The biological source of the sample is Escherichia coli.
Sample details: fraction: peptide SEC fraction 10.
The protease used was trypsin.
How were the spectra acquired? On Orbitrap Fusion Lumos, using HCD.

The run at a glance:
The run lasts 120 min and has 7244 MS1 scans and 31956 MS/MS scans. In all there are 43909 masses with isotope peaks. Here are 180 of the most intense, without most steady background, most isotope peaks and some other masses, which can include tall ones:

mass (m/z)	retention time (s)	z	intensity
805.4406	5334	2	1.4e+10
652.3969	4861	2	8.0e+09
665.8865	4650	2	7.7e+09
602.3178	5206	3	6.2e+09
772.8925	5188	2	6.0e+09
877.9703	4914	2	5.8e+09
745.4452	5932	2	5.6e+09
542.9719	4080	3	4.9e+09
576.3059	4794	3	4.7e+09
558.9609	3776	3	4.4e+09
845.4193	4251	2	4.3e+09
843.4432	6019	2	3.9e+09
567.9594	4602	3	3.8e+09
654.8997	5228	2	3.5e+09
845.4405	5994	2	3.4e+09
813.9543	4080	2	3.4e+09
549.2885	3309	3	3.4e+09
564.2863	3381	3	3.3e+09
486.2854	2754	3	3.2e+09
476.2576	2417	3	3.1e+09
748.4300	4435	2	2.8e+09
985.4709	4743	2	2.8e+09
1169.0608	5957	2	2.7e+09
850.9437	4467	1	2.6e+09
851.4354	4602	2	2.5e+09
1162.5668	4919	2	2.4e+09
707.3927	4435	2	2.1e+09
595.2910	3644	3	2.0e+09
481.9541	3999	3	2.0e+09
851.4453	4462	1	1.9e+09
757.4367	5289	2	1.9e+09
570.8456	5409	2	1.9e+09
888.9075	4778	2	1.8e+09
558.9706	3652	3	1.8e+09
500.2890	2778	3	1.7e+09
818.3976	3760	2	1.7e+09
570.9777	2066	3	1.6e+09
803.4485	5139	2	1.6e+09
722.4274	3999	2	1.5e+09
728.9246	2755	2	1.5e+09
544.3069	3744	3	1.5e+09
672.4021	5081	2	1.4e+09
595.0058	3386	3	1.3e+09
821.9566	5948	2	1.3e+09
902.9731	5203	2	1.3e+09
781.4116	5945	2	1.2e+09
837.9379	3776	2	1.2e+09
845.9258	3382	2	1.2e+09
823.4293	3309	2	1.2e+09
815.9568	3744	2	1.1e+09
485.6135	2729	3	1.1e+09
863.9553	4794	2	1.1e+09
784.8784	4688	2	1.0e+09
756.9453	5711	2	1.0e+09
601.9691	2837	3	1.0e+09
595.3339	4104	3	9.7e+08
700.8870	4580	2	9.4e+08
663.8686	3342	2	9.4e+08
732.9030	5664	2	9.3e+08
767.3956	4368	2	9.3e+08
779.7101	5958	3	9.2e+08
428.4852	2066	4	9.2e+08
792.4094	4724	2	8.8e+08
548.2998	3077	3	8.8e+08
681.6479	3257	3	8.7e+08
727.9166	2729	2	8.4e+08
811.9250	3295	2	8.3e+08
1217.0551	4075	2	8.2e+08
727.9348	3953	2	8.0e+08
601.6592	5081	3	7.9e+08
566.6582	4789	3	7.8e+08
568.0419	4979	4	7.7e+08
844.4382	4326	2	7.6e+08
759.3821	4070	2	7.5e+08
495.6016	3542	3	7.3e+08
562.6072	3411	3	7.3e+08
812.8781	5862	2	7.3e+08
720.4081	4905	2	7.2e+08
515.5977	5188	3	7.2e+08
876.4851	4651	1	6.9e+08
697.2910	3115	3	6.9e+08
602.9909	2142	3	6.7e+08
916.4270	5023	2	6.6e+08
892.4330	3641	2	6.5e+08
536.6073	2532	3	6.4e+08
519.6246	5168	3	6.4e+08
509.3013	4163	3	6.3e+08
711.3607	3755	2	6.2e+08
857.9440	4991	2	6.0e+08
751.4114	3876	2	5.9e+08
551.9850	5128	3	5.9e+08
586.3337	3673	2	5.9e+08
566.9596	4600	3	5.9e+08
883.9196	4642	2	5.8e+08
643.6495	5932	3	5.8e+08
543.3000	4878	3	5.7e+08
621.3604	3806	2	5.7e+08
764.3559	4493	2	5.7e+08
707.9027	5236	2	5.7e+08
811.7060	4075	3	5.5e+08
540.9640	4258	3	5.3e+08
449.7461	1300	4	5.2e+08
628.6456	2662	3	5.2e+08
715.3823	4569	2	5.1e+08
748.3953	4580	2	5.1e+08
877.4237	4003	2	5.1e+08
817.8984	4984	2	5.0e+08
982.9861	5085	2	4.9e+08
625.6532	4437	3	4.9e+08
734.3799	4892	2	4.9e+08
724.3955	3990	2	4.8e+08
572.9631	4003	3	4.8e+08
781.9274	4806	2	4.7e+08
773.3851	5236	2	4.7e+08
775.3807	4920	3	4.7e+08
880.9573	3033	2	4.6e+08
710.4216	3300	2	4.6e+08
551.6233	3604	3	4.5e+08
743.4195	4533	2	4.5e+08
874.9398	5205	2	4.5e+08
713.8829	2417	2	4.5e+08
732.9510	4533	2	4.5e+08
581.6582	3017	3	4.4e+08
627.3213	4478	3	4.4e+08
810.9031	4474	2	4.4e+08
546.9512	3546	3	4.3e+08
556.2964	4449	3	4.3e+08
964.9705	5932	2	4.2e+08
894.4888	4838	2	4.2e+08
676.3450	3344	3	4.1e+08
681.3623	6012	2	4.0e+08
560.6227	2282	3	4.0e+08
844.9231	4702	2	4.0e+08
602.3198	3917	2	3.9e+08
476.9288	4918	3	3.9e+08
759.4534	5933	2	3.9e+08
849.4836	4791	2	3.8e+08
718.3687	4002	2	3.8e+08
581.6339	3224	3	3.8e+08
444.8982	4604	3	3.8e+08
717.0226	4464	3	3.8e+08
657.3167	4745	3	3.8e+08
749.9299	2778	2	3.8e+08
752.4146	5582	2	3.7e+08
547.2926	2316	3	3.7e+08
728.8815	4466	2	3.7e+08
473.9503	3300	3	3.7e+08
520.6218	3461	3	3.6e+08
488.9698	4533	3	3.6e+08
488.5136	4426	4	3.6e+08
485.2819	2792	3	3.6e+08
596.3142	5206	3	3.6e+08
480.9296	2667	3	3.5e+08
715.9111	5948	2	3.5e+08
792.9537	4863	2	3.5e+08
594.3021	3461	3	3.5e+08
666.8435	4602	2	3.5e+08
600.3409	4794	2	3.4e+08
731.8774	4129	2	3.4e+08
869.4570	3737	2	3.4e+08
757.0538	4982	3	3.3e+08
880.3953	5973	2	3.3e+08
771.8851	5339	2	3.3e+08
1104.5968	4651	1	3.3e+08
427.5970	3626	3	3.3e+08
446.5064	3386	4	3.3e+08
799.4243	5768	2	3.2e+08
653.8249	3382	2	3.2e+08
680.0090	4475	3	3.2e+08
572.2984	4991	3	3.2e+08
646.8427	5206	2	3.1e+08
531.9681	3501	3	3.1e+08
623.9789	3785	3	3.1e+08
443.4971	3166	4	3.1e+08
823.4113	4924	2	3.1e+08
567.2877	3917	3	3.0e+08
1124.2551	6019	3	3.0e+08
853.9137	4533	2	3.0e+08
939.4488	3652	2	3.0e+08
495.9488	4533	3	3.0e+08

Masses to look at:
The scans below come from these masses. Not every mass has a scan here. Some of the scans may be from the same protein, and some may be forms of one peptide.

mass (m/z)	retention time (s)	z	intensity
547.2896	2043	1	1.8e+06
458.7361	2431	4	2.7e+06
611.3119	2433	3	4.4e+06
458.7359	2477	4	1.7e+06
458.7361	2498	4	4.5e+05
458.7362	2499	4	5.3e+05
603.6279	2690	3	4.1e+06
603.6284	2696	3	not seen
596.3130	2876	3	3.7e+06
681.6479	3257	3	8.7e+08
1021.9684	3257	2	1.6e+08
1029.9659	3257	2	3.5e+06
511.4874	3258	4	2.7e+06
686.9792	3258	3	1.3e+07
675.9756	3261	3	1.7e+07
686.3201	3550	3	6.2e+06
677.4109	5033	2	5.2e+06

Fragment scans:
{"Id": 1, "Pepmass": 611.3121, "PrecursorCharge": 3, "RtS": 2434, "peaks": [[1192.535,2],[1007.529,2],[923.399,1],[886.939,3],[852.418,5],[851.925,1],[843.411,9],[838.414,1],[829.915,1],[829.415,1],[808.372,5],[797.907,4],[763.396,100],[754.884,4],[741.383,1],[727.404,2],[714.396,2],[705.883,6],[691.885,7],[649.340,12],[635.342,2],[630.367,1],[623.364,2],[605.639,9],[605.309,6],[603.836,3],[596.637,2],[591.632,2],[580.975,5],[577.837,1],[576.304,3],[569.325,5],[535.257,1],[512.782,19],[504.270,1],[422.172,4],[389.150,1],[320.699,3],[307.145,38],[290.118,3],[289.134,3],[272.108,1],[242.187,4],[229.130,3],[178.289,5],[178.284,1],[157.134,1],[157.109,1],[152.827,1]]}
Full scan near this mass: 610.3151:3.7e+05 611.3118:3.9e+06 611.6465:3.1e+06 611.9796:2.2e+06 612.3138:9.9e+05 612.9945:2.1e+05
Assignments: 289.13 (y2-H2O); 290.12 (y2-NH3); 307.15 (y2); 320.70 (b5++); 389.15 (int(DLC(+57.02))); 422.17 (y3); 504.27 (b9-NH3++); 512.78 (b9++); 535.26 (y4); 569.33 (b10++); 605.31 (p-H2O+++); 605.64 (p-NH3+++); 623.36 (b5-NH3); 649.34 (b11++); 705.88 (b12++); 754.88 (b13-NH3++); 763.40 (b13++); 808.37 (y6); 829.42 (y14-H2O++); 829.92 (y14-H2O++ 13C); 838.41 (y14++); 843.41 (b14++); 923.40 (y7); 1007.53 (b9-NH3); 1192.54 (y10)
Putative peptide: RLE(+14.02)ARPTADLC(+57.02)IDC(+57.02)K
How sure: 0.55
Alternatives: RLEAR(+14.02)PTADLC(+57.02)IDC(+57.02)K (prob. 0.30)
Source protein: RNA polymerase-binding transcription factor DksA (dksA, P0ABS3)

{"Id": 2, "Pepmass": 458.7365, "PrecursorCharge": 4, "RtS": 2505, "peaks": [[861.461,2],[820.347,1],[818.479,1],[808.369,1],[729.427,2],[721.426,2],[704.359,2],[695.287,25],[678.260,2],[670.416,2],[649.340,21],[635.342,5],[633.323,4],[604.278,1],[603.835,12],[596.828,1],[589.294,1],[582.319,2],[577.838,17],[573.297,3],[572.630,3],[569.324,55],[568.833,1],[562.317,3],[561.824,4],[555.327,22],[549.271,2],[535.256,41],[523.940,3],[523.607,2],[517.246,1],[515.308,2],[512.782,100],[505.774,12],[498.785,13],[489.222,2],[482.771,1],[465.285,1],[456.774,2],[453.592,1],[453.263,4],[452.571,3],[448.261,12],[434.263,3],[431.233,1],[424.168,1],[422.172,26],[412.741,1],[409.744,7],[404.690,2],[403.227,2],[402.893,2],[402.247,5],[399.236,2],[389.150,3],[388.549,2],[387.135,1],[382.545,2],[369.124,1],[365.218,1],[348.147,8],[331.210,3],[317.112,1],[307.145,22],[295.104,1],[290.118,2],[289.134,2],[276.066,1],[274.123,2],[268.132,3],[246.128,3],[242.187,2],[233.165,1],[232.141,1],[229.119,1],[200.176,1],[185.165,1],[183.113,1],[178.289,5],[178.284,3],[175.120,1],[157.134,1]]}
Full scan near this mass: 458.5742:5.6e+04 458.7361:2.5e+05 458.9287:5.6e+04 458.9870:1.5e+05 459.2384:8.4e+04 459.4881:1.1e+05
Assignments: no assignments
Putative peptide: unidentified

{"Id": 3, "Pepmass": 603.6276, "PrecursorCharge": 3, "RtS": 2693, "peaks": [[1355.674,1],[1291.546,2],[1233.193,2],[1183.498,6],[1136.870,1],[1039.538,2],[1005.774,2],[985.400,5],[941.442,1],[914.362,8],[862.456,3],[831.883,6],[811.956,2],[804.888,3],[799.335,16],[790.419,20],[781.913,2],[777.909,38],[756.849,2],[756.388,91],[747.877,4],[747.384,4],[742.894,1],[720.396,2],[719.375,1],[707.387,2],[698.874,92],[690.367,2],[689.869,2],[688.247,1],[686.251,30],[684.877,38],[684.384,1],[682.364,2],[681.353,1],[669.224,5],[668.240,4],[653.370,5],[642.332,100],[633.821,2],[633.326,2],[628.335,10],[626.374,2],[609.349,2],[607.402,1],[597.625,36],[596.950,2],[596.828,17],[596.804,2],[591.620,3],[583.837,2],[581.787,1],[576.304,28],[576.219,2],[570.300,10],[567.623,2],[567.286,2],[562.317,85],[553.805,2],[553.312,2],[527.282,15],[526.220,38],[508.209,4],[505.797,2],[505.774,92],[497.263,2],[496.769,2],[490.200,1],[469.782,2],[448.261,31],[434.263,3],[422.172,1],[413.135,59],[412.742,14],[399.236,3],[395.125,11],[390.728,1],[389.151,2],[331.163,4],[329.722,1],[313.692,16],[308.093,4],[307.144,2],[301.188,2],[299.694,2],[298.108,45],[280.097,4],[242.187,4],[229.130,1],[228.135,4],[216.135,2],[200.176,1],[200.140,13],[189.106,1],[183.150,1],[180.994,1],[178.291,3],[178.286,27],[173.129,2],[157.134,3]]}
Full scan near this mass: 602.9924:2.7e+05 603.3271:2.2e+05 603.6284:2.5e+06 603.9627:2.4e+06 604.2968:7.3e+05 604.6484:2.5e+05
Assignments: 280.10 (y2-H2O); 298.11 (y2); 313.69 (b5++); 389.15 (int(DLC(+57.02))); 395.13 (y3-H2O); 399.24 (b3); 412.74 (b7++); 413.14 (y3); 448.26 (b8++); 496.77 (b9-H2O++); 497.26 (b9-NH3++); 505.77 (b9++); 508.21 (y4-H2O); 526.22 (y4); 553.31 (b10-H2O++); 553.81 (b10-NH3++); 562.32 (b10++); 597.63 (p-H2O+++); 609.35 (b5-NH3); 626.37 (b5); 633.33 (b11-H2O++); 633.82 (b11-NH3++); 642.33 (b11++); 668.24 (y5-H2O); 669.22 (y5-NH3); 686.25 (y5); 689.87 (b12-H2O++); 690.37 (b12-NH3++); 698.87 (b12++); 747.38 (b13-H2O++); 747.88 (b13-NH3++); 756.39 (b13++); 799.34 (y6); 831.88 (b14++); 914.36 (y7); 985.40 (y8); 1183.50 (y10)
Putative peptide: RLEARPTADLC(+57.02)IDC(+47.98)K
How sure: 0.90
Alternatives: n/a
Source protein: RNA polymerase-binding transcription factor DksA (dksA, P0ABS3)

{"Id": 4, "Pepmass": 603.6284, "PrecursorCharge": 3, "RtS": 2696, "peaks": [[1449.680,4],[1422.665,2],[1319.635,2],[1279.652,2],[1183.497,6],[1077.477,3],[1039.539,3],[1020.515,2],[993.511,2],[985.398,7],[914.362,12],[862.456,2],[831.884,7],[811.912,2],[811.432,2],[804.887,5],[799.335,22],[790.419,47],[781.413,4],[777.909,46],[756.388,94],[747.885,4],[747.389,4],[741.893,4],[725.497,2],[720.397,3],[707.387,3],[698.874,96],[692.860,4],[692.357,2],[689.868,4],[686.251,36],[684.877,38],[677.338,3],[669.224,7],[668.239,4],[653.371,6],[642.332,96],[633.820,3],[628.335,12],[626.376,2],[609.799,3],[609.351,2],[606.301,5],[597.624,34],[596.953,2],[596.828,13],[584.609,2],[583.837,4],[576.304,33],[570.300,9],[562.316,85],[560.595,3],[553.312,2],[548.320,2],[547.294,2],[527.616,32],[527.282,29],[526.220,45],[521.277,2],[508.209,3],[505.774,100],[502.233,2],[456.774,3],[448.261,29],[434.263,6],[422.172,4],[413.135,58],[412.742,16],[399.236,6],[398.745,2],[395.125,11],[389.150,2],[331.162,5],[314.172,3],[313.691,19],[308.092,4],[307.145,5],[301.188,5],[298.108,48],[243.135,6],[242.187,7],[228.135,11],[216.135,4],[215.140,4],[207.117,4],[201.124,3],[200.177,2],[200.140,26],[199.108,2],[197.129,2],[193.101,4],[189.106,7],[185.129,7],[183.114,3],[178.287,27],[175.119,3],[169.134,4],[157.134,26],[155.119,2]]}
The same precursor as scan 3 and at about the same time. Shared peaks include scan 3's y2, y3, y4, y5, y6, y7, y8 and y10.
Assignments: 199.11 (int(PT)); 215.14 (int(LE-CO)); 243.14 (int(LE)); 298.11 (y2); 313.69 (b5++); 314.17 (int(LEA)); 389.15 (int(DLC(+57.02))); 395.13 (y3-H2O); 399.24 (b3); 412.74 (b7++); 413.14 (y3); 448.26 (b8++); 502.23 (int(DLC(+57.02)I)); 505.77 (b9++); 508.21 (y4-H2O); 526.22 (y4); 553.31 (b10-H2O++); 562.32 (b10++); 597.62 (p-H2O+++); 609.35 (b5-NH3); 626.38 (b5); 633.82 (b11-NH3++); 642.33 (b11++); 668.24 (y5-H2O); 669.22 (y5-NH3); 686.25 (y5); 689.87 (b12-H2O++); 698.87 (b12++); 747.39 (b13-H2O++); 747.89 (b13-H2O++ 13C); 756.39 (b13++); 799.34 (y6); 831.88 (b14++); 914.36 (y7); 985.40 (y8); 993.51 (b9-NH3); 1183.50 (y10)
Putative peptide: RLEARPTADLC(+57.02)IDC(+47.98)K
How sure: 0.90
Alternatives: n/a
Source protein: RNA polymerase-binding transcription factor DksA (dksA, P0ABS3)

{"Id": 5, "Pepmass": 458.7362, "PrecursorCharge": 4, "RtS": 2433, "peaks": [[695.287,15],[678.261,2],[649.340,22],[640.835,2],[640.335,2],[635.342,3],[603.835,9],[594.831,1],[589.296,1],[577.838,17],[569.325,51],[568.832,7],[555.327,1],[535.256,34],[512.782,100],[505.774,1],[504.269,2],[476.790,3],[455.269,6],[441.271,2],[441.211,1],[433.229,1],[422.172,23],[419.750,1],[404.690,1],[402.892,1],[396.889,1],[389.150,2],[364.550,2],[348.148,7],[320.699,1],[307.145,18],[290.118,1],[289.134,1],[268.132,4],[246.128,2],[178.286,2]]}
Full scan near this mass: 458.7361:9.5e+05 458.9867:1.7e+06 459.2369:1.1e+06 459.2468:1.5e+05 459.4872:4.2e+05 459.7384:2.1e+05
Assignments: 268.13 (y4++); 289.13 (y2-H2O); 290.12 (y2-NH3); 307.15 (y2); 320.70 (b5++); 348.15 (y5++); 389.15 (int(DLC(+57.02))); 404.69 (y6++); 419.75 (b7++); 422.17 (y3); 433.23 (b11+++); 455.27 (b8++); 504.27 (b9-NH3++); 512.78 (b9++); 535.26 (y4); 569.33 (b10++); 640.34 (b11-H2O++); 640.84 (b11-H2O++ 13C); 649.34 (b11++); 678.26 (y5-NH3); 695.29 (y5)
Putative peptide: RLE(+14.02)ARPTADLC(+57.02)IDC(+57.02)K
How sure: 0.45
Alternatives: RLEAR(+14.02)PTADLC(+57.02)IDC(+57.02)K (prob. 0.20); R(+14.02)LEARPTADLC(+57.02)IDC(+57.02)K (prob. 0.20)
Source protein: RNA polymerase-binding transcription factor DksA (dksA, P0ABS3)

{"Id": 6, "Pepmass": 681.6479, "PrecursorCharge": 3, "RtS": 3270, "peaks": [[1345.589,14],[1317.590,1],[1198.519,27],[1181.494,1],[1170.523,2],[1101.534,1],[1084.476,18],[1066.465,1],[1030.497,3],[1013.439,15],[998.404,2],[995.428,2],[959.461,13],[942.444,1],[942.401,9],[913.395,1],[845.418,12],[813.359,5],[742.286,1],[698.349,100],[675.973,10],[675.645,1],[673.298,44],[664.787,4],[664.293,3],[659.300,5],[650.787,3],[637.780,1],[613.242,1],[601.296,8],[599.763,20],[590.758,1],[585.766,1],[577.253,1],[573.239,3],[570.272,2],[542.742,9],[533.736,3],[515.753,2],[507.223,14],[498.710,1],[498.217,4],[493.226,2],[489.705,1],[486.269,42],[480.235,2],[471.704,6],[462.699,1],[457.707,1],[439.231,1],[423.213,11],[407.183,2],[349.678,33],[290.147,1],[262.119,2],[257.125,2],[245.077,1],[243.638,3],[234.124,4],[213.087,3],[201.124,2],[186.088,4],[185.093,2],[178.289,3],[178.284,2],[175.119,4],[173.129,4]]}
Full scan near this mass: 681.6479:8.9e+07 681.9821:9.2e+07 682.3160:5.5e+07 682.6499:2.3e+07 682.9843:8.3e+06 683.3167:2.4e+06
Assignments: 173.13 (a2); 175.12 (y1); 185.09 (int(PD-CO)); 186.09 (int(AN)); 201.12 (b2); 213.09 (int(PD)); 234.12 (int(NF-CO)); 243.64 (y4++); 245.08 (int(DE)); 257.13 (int(AAN)); 262.12 (int(NF)); 290.15 (y2); 349.68 (y6++); 407.18 (b7++); 423.21 (y7++); 439.23 (b4); 462.70 (b8-H2O++); 471.70 (b8++); 480.24 (y8++); 486.27 (y4); 498.22 (b9-H2O++); 498.71 (b9-NH3++); 507.22 (b9++); 515.75 (y9++); 533.74 (b10-H2O++); 542.74 (b10++); 570.27 (b5); 590.76 (b11-H2O++); 599.76 (b11++); 601.30 (y5); 664.29 (b12-H2O++); 664.79 (b12-NH3++); 673.30 (b12++); 675.65 (p-H2O+++); 675.97 (p-NH3+++); 698.35 (y6); 813.36 (b7); 845.42 (y7); 913.40 (y16-NH3++); 942.40 (b8); 959.46 (y8); 995.43 (b9-H2O); 1013.44 (b9); 1030.50 (y9); 1066.47 (b10-H2O); 1084.48 (b10); 1101.53 (y10); 1170.52 (a11); 1181.49 (b11-NH3); 1198.52 (b11); 1317.59 (a12); 1345.59 (b12)
Putative peptide: TVTHMQDEAANFPDPVDR
How sure: 0.99
Alternatives: n/a
Source protein: RNA polymerase-binding transcription factor DksA (dksA, P0ABS3)

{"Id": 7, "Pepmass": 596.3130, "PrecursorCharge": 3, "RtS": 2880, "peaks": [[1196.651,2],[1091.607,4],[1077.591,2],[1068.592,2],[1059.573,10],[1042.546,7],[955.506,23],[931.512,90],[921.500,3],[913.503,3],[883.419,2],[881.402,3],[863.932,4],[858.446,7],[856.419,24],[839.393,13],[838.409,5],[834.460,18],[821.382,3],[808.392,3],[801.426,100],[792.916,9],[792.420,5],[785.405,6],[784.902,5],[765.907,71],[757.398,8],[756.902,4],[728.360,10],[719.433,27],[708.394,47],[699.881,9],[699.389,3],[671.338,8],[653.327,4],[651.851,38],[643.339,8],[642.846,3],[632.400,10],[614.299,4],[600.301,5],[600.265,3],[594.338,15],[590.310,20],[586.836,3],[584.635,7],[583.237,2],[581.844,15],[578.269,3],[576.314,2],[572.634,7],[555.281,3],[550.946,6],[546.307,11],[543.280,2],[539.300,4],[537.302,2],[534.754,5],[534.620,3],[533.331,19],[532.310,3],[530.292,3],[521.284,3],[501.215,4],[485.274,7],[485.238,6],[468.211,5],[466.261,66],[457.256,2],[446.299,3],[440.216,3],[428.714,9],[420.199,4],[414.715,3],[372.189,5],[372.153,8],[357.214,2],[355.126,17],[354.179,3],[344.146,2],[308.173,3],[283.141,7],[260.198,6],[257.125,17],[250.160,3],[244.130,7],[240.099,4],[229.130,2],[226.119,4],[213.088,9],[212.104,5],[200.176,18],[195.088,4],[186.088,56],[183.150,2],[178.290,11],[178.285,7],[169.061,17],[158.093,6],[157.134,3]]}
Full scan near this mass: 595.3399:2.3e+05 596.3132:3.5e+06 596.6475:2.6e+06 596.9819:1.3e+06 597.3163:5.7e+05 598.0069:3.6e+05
Assignments: 158.09 (a2); 169.06 (b2-NH3); 186.09 (b2); 213.09 (int(PD)); 226.12 (int(QP)); 229.13 (a3); 240.10 (b3-NH3); 244.13 (int(DK)); 257.13 (b3); 260.20 (y2); 344.15 (int(DLD)); 355.13 (b4-NH3); 357.21 (int(LDK)); 372.15 (b4); 372.19 (int(DKQ)); 420.20 (b8-NH3++); 428.71 (b8++); 446.30 (y4); 457.26 (y9-H2O++); 466.26 (y9++); 468.21 (b5-NH3); 485.24 (b5); 485.27 (int(LDKQ)); 521.28 (y10-H2O++); 530.29 (y10++); 533.33 (y5); 534.62 (y15+++); 534.75 (b10++); 572.63 (y16+++); 578.27 (b11++); 583.24 (b6-NH3); 590.31 (p-H2O+++); 594.34 (y11++); 600.27 (b6); 632.40 (y6); 642.85 (y12-H2O++); 643.34 (y12-NH3++); 651.85 (y12++); 699.39 (y13-H2O++); 699.88 (y13-NH3++); 708.39 (y13++); 719.43 (y7); 728.36 (b7); 756.90 (y14-H2O++); 757.40 (y14-NH3++); 765.91 (y14++); 792.42 (y15-H2O++); 792.92 (y15-NH3++); 801.43 (y15++); 834.46 (y8); 838.41 (b8-H2O); 839.39 (b8-NH3); 856.42 (b8); 858.45 (y16++); 913.50 (y9-H2O); 931.51 (y9); 1042.55 (y10-NH3); 1059.57 (y10)
Putative peptide: ANADLDKQPDSVSSVLK
How sure: 0.99
Alternatives: n/a
Source protein: HTH-type transcriptional regulator KdgR (kdgR, P76268)

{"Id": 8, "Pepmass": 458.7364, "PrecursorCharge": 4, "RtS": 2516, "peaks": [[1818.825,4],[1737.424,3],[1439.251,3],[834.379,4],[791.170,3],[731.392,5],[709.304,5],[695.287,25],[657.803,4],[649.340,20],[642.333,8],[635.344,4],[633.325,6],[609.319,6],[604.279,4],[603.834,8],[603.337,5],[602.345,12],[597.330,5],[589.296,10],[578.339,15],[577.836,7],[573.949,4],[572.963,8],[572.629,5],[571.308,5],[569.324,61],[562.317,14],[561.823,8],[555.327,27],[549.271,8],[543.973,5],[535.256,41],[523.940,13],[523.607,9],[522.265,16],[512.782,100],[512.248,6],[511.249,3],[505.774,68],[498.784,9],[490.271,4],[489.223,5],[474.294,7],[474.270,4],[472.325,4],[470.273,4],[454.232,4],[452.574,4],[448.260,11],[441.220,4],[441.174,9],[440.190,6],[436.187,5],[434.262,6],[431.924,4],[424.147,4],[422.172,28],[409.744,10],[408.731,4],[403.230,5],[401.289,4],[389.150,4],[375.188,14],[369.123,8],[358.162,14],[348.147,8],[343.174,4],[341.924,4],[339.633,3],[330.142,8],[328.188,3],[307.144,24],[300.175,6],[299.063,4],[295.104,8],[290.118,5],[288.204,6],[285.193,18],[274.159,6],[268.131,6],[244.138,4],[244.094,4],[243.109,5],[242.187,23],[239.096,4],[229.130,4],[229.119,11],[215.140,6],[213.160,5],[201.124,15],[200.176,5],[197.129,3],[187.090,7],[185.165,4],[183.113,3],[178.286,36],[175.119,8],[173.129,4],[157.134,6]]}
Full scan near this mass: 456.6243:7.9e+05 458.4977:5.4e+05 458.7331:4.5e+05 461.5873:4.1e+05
Assignments: no assignments
Putative peptide: not identified

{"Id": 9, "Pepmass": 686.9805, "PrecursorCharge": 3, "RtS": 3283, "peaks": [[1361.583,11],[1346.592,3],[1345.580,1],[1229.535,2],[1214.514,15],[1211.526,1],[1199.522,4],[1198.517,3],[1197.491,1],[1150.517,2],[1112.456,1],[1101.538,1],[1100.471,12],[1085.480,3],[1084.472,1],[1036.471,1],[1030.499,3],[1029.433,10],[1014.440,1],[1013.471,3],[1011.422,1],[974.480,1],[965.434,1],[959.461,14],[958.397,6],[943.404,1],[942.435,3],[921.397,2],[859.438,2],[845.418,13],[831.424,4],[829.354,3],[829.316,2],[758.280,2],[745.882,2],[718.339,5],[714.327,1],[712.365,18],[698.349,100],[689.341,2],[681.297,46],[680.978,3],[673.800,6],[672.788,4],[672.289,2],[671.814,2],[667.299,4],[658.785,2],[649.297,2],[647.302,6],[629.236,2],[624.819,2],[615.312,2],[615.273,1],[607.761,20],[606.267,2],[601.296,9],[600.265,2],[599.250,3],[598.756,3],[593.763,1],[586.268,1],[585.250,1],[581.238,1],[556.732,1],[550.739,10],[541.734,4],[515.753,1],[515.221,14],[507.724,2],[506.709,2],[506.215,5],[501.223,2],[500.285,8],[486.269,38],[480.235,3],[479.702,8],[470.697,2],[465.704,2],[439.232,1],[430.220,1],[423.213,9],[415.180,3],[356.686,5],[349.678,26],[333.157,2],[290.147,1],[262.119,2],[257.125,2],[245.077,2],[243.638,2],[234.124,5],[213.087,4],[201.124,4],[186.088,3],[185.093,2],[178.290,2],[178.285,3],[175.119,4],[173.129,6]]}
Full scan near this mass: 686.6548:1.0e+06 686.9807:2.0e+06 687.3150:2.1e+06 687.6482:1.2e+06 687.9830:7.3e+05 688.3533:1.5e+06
Compared with scan 6, this peptide measures about 16.00 Da heavier. Recurring here: that scan's y6++, y7, y7++, y8, y8++, y9, y9++ and y10. Shifted by that mass, divided by the ion's charge: that scan's b5 to 586.27, b7 to 829.35, b7++ to 415.18, b8 to 958.40, b8++ to 479.70.
Assignments: 173.13 (a2); 175.12 (y1); 185.09 (int(PD-CO)); 186.09 (int(AN)); 201.12 (b2); 213.09 (int(PD)); 234.12 (int(NF-CO)); 243.64 (y4++); 245.08 (int(DE)); 257.13 (int(AAN)); 262.12 (int(NF)); 290.15 (y2); 333.16 (int(ANF)); 349.68 (y6++); 415.18 (b7++); 423.21 (y7++); 439.23 (b4); 470.70 (b8-H2O++); 479.70 (b8++); 480.24 (y8++); 486.27 (y4); 506.22 (b9-H2O++); 506.71 (b9-NH3++); 515.22 (b9++); 515.75 (y9++); 541.73 (b10-H2O++); 550.74 (b10++); 586.27 (b5); 598.76 (b11-H2O++); 599.25 (b11-NH3++); 601.30 (y5); 607.76 (b11++); 672.29 (b12-H2O++); 672.79 (b12-NH3++); 680.98 (p-H2O+++); 681.30 (b12++); 698.35 (y6); 714.33 (b6); 829.35 (b7); 845.42 (y7); 921.40 (y16-NH3++); 942.44 (y8-NH3); 958.40 (b8); 959.46 (y8); 965.43 (b9-CH4SO); 1011.42 (b9-H2O); 1013.47 (y9-NH3); 1029.43 (b9); 1030.50 (y9); 1036.47 (b10-CH4SO); 1100.47 (b10); 1101.54 (y10); 1150.52 (b11-CH4SO); 1197.49 (b11-NH3); 1214.51 (b11); 1361.58 (b12)
Putative peptide: TVTHM(+15.99)QDEAANFPDPVDR
How sure: 0.99
Alternatives: n/a
Source protein: RNA polymerase-binding transcription factor DksA (dksA, P0ABS3)

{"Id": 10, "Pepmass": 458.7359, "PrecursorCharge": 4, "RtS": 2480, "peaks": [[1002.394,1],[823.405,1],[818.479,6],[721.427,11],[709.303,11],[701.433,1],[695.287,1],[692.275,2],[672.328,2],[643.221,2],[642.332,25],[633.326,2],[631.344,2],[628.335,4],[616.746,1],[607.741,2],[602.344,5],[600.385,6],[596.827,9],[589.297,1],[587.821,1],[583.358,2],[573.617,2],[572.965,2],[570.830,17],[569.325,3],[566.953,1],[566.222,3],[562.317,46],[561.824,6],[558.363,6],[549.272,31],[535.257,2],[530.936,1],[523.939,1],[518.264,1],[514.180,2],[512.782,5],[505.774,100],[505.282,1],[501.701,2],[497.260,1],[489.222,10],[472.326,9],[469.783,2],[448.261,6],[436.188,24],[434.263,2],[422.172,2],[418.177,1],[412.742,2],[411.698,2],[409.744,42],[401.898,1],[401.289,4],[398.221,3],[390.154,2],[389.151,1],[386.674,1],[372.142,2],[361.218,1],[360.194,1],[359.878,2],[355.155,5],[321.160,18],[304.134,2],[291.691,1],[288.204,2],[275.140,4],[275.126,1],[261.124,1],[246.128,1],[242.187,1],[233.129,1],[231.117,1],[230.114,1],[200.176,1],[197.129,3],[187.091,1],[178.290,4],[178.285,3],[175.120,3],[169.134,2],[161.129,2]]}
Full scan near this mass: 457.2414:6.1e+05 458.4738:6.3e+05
Against scan 4, this peptide measures about 23.05 Da heavier. The peaks in common include that scan's b7++, b8++, b9++, b10++ and b11++. Shifted by that mass: that scan's y2 to 321.16, y3 to 436.19, y4 to 549.27, y5 to 709.30.
Assignments: 275.14 (y4++); 304.13 (y2-NH3); 321.16 (y2); 355.16 (y5++); 389.15 (int(DLC(+57.02))); 411.70 (y6++); 412.74 (b7++); 418.18 (y3-H2O); 436.19 (y3); 448.26 (b8++); 497.26 (b9-NH3++); 505.77 (b9++); 549.27 (y4); 562.32 (b10++); 633.33 (b11-H2O++); 642.33 (b11++); 692.28 (y5-NH3); 709.30 (y5)
Putative peptide: RLEARPTADLC(+57.02)IDC(+71.04)K
How sure: 0.75
Alternatives: n/a
Source protein: RNA polymerase-binding transcription factor DksA (dksA, P0ABS3), if the peptide is right

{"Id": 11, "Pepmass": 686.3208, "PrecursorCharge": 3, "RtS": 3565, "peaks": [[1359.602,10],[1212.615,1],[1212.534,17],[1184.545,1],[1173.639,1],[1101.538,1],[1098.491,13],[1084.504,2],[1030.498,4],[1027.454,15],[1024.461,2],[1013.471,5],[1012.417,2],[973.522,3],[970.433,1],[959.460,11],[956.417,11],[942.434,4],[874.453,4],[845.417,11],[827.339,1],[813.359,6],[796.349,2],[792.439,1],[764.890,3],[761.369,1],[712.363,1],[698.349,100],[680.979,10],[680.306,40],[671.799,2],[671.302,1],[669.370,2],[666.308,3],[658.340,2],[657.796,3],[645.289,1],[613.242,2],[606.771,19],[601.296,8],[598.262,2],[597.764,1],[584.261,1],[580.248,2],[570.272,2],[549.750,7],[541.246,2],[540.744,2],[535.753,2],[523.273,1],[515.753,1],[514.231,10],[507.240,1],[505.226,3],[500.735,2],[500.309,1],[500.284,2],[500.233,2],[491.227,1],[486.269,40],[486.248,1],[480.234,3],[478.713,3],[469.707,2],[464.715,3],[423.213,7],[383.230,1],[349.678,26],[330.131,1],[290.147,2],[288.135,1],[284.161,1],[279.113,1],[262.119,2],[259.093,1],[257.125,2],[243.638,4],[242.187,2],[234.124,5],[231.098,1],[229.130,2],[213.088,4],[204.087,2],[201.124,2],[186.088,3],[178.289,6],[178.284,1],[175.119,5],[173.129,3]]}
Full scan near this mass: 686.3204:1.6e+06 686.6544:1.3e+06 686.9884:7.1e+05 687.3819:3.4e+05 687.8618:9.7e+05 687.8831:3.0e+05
Against scan 6, this peptide measures about 14.02 Da heavier. Shared peaks include that scan's y6++, y7, y7++, y8, y8++, y9, y9++ and y10. Shifted by that mass, divided by the ion's charge: scan 6's b8 to 956.42, b8++ to 478.71, b9 to 1027.45, b9++ to 514.23, b10 to 1098.49.
Assignments: 173.13 (a2); 175.12 (y1); 186.09 (int(AN)); 201.12 (b2); 213.09 (int(PD)); 231.10 (int(DE(+14.02)-CO)); 234.12 (int(NF-CO)); 243.64 (y4++); 257.13 (int(AAN)); 259.09 (int(DE(+14.02))); 262.12 (int(NF)); 284.16 (b3-H2O); 290.15 (y2); 330.13 (int(DE(+14.02)A)); 349.68 (y6++); 423.21 (y7++); 469.71 (b8-H2O++); 478.71 (b8++); 480.23 (y8++); 486.27 (y4); 505.23 (b9-H2O++); 507.24 (y9-NH3++); 514.23 (b9++); 515.75 (y9++); 540.74 (b10-H2O++); 541.25 (b10-H2O++ 13C); 549.75 (b10++); 570.27 (b5); 597.76 (b11-H2O++); 598.26 (b11-NH3++); 601.30 (y5); 606.77 (b11++); 671.30 (b12-H2O++); 671.80 (b12-H2O++ 13C); 680.31 (b12++); 698.35 (y6); 813.36 (b7); 845.42 (y7); 942.43 (y8-NH3); 956.42 (b8); 959.46 (y8); 1013.47 (y9-NH3); 1027.45 (b9); 1030.50 (y9); 1084.50 (y10-NH3); 1098.49 (b10); 1101.54 (y10); 1184.55 (a11); 1212.53 (b11); 1359.60 (b12)
Putative peptide: TVTHMQDE(+14.02)AANFPDPVDR
How sure: 0.85
Alternatives: n/a
Source protein: RNA polymerase-binding transcription factor DksA (dksA, P0ABS3)

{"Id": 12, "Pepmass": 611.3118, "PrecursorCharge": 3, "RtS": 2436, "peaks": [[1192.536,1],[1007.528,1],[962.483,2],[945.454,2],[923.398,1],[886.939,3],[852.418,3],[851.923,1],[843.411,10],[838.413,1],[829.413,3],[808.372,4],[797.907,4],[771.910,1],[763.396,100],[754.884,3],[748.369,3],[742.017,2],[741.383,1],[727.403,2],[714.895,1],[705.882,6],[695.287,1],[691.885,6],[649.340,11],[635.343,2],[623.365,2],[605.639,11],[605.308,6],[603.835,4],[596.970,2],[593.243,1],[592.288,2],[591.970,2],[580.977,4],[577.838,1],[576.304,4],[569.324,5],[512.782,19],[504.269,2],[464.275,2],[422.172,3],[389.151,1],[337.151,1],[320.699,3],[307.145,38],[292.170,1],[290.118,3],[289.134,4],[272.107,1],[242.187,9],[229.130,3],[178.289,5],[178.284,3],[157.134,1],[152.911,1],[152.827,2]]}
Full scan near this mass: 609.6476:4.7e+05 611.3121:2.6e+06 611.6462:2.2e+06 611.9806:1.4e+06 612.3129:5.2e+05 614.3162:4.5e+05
Assignments: 289.13 (y2-H2O); 290.12 (y2-NH3); 307.15 (y2); 320.70 (b5++); 389.15 (int(DLC(+57.02))); 422.17 (y3); 504.27 (b9-NH3++); 512.78 (b9++); 569.32 (b10++); 605.31 (p-H2O+++); 605.64 (p-NH3+++); 623.37 (b5-NH3); 649.34 (b11++); 695.29 (y5); 705.88 (b12++); 754.88 (b13-NH3++); 763.40 (b13++); 808.37 (y6); 829.41 (y14-H2O++); 838.41 (y14++); 843.41 (b14++); 923.40 (y7); 1007.53 (b9-NH3); 1192.54 (y10)
Putative peptide: RLE(+14.02)ARPTADLC(+57.02)IDC(+57.02)K
How sure: 0.55
Alternatives: RLEAR(+14.02)PTADLC(+57.02)IDC(+57.02)K (prob. 0.25); R(+14.02)LEARPTADLC(+57.02)IDC(+57.02)K (prob. 0.05)
Source protein: RNA polymerase-binding transcription factor DksA (dksA, P0ABS3)

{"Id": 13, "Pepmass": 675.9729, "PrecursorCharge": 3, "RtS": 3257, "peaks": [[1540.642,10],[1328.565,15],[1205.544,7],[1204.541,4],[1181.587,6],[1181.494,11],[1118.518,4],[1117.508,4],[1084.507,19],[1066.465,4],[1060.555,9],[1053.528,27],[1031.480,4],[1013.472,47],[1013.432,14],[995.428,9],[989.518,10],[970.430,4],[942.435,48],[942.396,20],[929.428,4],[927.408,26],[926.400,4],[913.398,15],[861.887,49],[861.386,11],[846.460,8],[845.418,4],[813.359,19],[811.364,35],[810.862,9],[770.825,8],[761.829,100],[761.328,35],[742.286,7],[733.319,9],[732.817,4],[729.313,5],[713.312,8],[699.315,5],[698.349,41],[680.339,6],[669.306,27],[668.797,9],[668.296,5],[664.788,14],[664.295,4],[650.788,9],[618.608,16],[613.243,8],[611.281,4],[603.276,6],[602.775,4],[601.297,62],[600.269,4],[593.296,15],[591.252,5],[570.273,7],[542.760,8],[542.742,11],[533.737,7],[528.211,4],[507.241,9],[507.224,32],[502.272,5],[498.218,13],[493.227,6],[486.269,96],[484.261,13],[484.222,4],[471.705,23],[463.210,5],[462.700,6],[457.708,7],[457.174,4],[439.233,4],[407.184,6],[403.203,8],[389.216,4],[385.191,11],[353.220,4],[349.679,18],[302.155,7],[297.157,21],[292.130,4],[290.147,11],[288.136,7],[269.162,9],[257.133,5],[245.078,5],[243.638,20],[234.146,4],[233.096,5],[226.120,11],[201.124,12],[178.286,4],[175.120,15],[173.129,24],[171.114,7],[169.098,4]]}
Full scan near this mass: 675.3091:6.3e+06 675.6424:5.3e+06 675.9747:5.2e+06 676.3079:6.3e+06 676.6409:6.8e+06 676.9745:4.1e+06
Compared with scan 6, this peptide measures about 17.03 Da lighter. Shared peaks include scan 6's y1, y2, y4, y4++, y5, y6, y6++ and y7. Shifted by that mass, divided by the ion's charge: that scan's b11 to 1181.49, b11++ to 591.25, b12 to 1328.57, b12++ to 664.79, y8 to 942.44.
Assignments: 173.13 (a2); 175.12 (y1); 201.12 (b2); 243.64 (y4++); 245.08 (int(DE)); 290.15 (y2); 349.68 (y6++); 389.22 (y3); 407.18 (b7++); 439.23 (b4); 457.17 (int(N(-17.03)FPD)); 462.70 (b8-H2O++); 463.21 (y8-NH3++); 471.71 (b8++); 486.27 (y4); 498.22 (b9-H2O++); 507.22 (b9++); 507.24 (y9++); 533.74 (b10-H2O++); 542.74 (b10++); 542.76 (y10++); 570.27 (b5); 591.25 (b11++); 601.30 (y5); 664.79 (b12++); 680.34 (y6-H2O); 698.35 (y6); 713.31 (b13++); 770.83 (b14++); 813.36 (b7); 845.42 (y7); 913.40 (y16++); 926.40 (b17++); 942.40 (b8); 942.44 (y8); 995.43 (b9-H2O); 1013.43 (b9); 1013.47 (y9); 1066.47 (b10-H2O); 1084.51 (y10); 1181.49 (b11); 1328.57 (b12); 1540.64 (b14)
Putative peptide: TVTHMQDEAAN(-17.03)FPDPVDR
How sure: 0.90
Alternatives: n/a
Source protein: RNA polymerase-binding transcription factor DksA (dksA, P0ABS3)

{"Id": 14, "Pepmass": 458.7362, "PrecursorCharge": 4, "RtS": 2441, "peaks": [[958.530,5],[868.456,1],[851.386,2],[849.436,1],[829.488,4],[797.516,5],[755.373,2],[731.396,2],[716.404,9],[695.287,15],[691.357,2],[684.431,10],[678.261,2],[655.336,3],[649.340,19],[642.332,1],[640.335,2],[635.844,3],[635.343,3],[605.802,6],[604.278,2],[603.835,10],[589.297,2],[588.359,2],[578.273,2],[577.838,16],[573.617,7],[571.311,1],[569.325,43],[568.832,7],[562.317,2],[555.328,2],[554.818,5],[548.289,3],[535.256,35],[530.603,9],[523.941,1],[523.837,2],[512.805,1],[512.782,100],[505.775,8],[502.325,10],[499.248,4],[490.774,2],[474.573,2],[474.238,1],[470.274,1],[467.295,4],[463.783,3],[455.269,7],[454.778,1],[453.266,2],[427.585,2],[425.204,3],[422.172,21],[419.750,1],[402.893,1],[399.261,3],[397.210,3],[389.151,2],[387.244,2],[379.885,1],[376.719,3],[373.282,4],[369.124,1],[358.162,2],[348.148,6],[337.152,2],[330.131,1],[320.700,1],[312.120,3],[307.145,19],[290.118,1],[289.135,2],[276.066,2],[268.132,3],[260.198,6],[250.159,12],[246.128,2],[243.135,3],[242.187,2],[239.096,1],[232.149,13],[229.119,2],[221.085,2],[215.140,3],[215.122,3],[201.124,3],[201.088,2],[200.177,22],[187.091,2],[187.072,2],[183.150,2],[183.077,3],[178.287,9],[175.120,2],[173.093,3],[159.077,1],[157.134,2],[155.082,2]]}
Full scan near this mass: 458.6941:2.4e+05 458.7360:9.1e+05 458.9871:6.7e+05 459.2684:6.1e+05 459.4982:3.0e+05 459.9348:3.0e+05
Assignments: 155.08 (int(TA-H2O)); 159.08 (int(AD-CO)); 173.09 (int(TA)); 183.08 (int(EA-H2O)); 187.07 (int(AD)); 201.09 (int(EA)); 201.12 (int(DL-CO)); 215.14 (int(LE-CO)); 229.12 (int(DL)); 243.14 (int(LE)); 268.13 (y4++); 276.07 (int(DC(+57.02))); 289.14 (y2-H2O); 290.12 (y2-NH3); 307.15 (y2); 320.70 (b5++); 348.15 (y5++); 379.89 (b10+++); 389.15 (int(DLC(+57.02))); 419.75 (b7++); 422.17 (y3); 455.27 (b8++); 470.27 (b4); 512.78 (b9++); 535.26 (y4); 569.33 (b10++); 640.34 (b11-H2O++); 649.34 (b11++); 678.26 (y5-NH3); 695.29 (y5)
Putative peptide: RLEAR(+14.02)PTADLC(+57.02)IDC(+57.02)K
How sure: 0.65
Alternatives: RLE(+14.02)ARPTADLC(+57.02)IDC(+57.02)K (prob. 0.15); R(+14.02)LEARPTADLC(+57.02)IDC(+57.02)K (prob. 0.05)
Source protein: RNA polymerase-binding transcription factor DksA (dksA, P0ABS3)

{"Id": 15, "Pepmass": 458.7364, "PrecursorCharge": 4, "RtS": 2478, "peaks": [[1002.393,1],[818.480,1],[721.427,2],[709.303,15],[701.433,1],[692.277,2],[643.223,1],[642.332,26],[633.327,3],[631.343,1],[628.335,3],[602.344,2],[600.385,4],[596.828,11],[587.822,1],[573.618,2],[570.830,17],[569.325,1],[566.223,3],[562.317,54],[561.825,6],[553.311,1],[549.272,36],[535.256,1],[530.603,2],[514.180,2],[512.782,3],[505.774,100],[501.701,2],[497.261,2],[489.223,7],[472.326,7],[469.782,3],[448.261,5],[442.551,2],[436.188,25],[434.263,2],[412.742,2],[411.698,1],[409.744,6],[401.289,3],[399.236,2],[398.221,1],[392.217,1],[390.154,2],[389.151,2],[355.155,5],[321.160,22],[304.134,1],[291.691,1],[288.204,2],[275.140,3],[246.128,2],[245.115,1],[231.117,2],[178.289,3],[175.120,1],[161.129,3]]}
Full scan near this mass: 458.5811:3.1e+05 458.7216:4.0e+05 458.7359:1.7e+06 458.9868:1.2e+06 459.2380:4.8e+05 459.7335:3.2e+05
Compared with scan 4, this peptide measures about 23.05 Da heavier. The peaks in common include scan 4's b3, b7++, b8++, b9++, b10++ and b11++. Moved by the same mass: that scan's y2 to 321.16, y3 to 436.19, y4 to 549.27, y5 to 709.30.
Assignments: 275.14 (y4++); 304.13 (y2-NH3); 321.16 (y2); 355.16 (y5++); 389.15 (int(DLC(+57.02))); 399.24 (b3); 411.70 (y6++); 412.74 (b7++); 436.19 (y3); 448.26 (b8++); 497.26 (b9-NH3++); 505.77 (b9++); 549.27 (y4); 553.31 (b10-H2O++); 562.32 (b10++); 633.33 (b11-H2O++); 642.33 (b11++); 692.28 (y5-NH3); 709.30 (y5)
Putative peptide: RLEARPTADLC(+57.02)IDC(+71.04)K
How sure: 0.75
Alternatives: n/a
Source protein: RNA polymerase-binding transcription factor DksA (dksA, P0ABS3), if the peptide is right

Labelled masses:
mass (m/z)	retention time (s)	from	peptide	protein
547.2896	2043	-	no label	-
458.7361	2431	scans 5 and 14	RLEAR(+14.02)PTADLC(+57.02)IDC(+57.02)K (site uncertain)	dksA
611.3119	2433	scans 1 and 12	RLE(+14.02)ARPTADLC(+57.02)IDC(+57.02)K (site uncertain)	dksA
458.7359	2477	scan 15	RLEARPTADLC(+57.02)IDC(+71.04)K (uncertain)	dksA, if the peptide is right
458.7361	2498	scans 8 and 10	RLEARPTADLC(+57.02)IDC(+71.04)K (uncertain)	dksA, if the peptide is right
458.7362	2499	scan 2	no label	-
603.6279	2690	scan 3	RLEARPTADLC(+57.02)IDC(+47.98)K	dksA
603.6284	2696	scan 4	RLEARPTADLC(+57.02)IDC(+47.98)K	dksA
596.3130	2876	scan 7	ANADLDKQPDSVSSVLK	kdgR
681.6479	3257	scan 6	TVTHMQDEAANFPDPVDR	dksA
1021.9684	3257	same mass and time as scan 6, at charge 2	TVTHMQDEAANFPDPVDR	dksA
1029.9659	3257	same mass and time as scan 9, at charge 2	TVTHM(+15.99)QDEAANFPDPVDR	dksA
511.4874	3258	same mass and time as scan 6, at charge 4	TVTHMQDEAANFPDPVDR	dksA
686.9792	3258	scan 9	TVTHM(+15.99)QDEAANFPDPVDR	dksA
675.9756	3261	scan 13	TVTHMQDEAAN(-17.03)FPDPVDR	dksA
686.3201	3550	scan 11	TVTHMQDE(+14.02)AANFPDPVDR	dksA
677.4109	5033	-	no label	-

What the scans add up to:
- Scans 1, 3, 4, 5, 6, 9, 11, 12, 13 and 14: 2 peptides of RNA polymerase-binding transcription factor DksA (dksA, P0ABS3). These scans cover residues 58-75 and 125-139 of its 151 residues. Scans 10 and 15 may belong here too.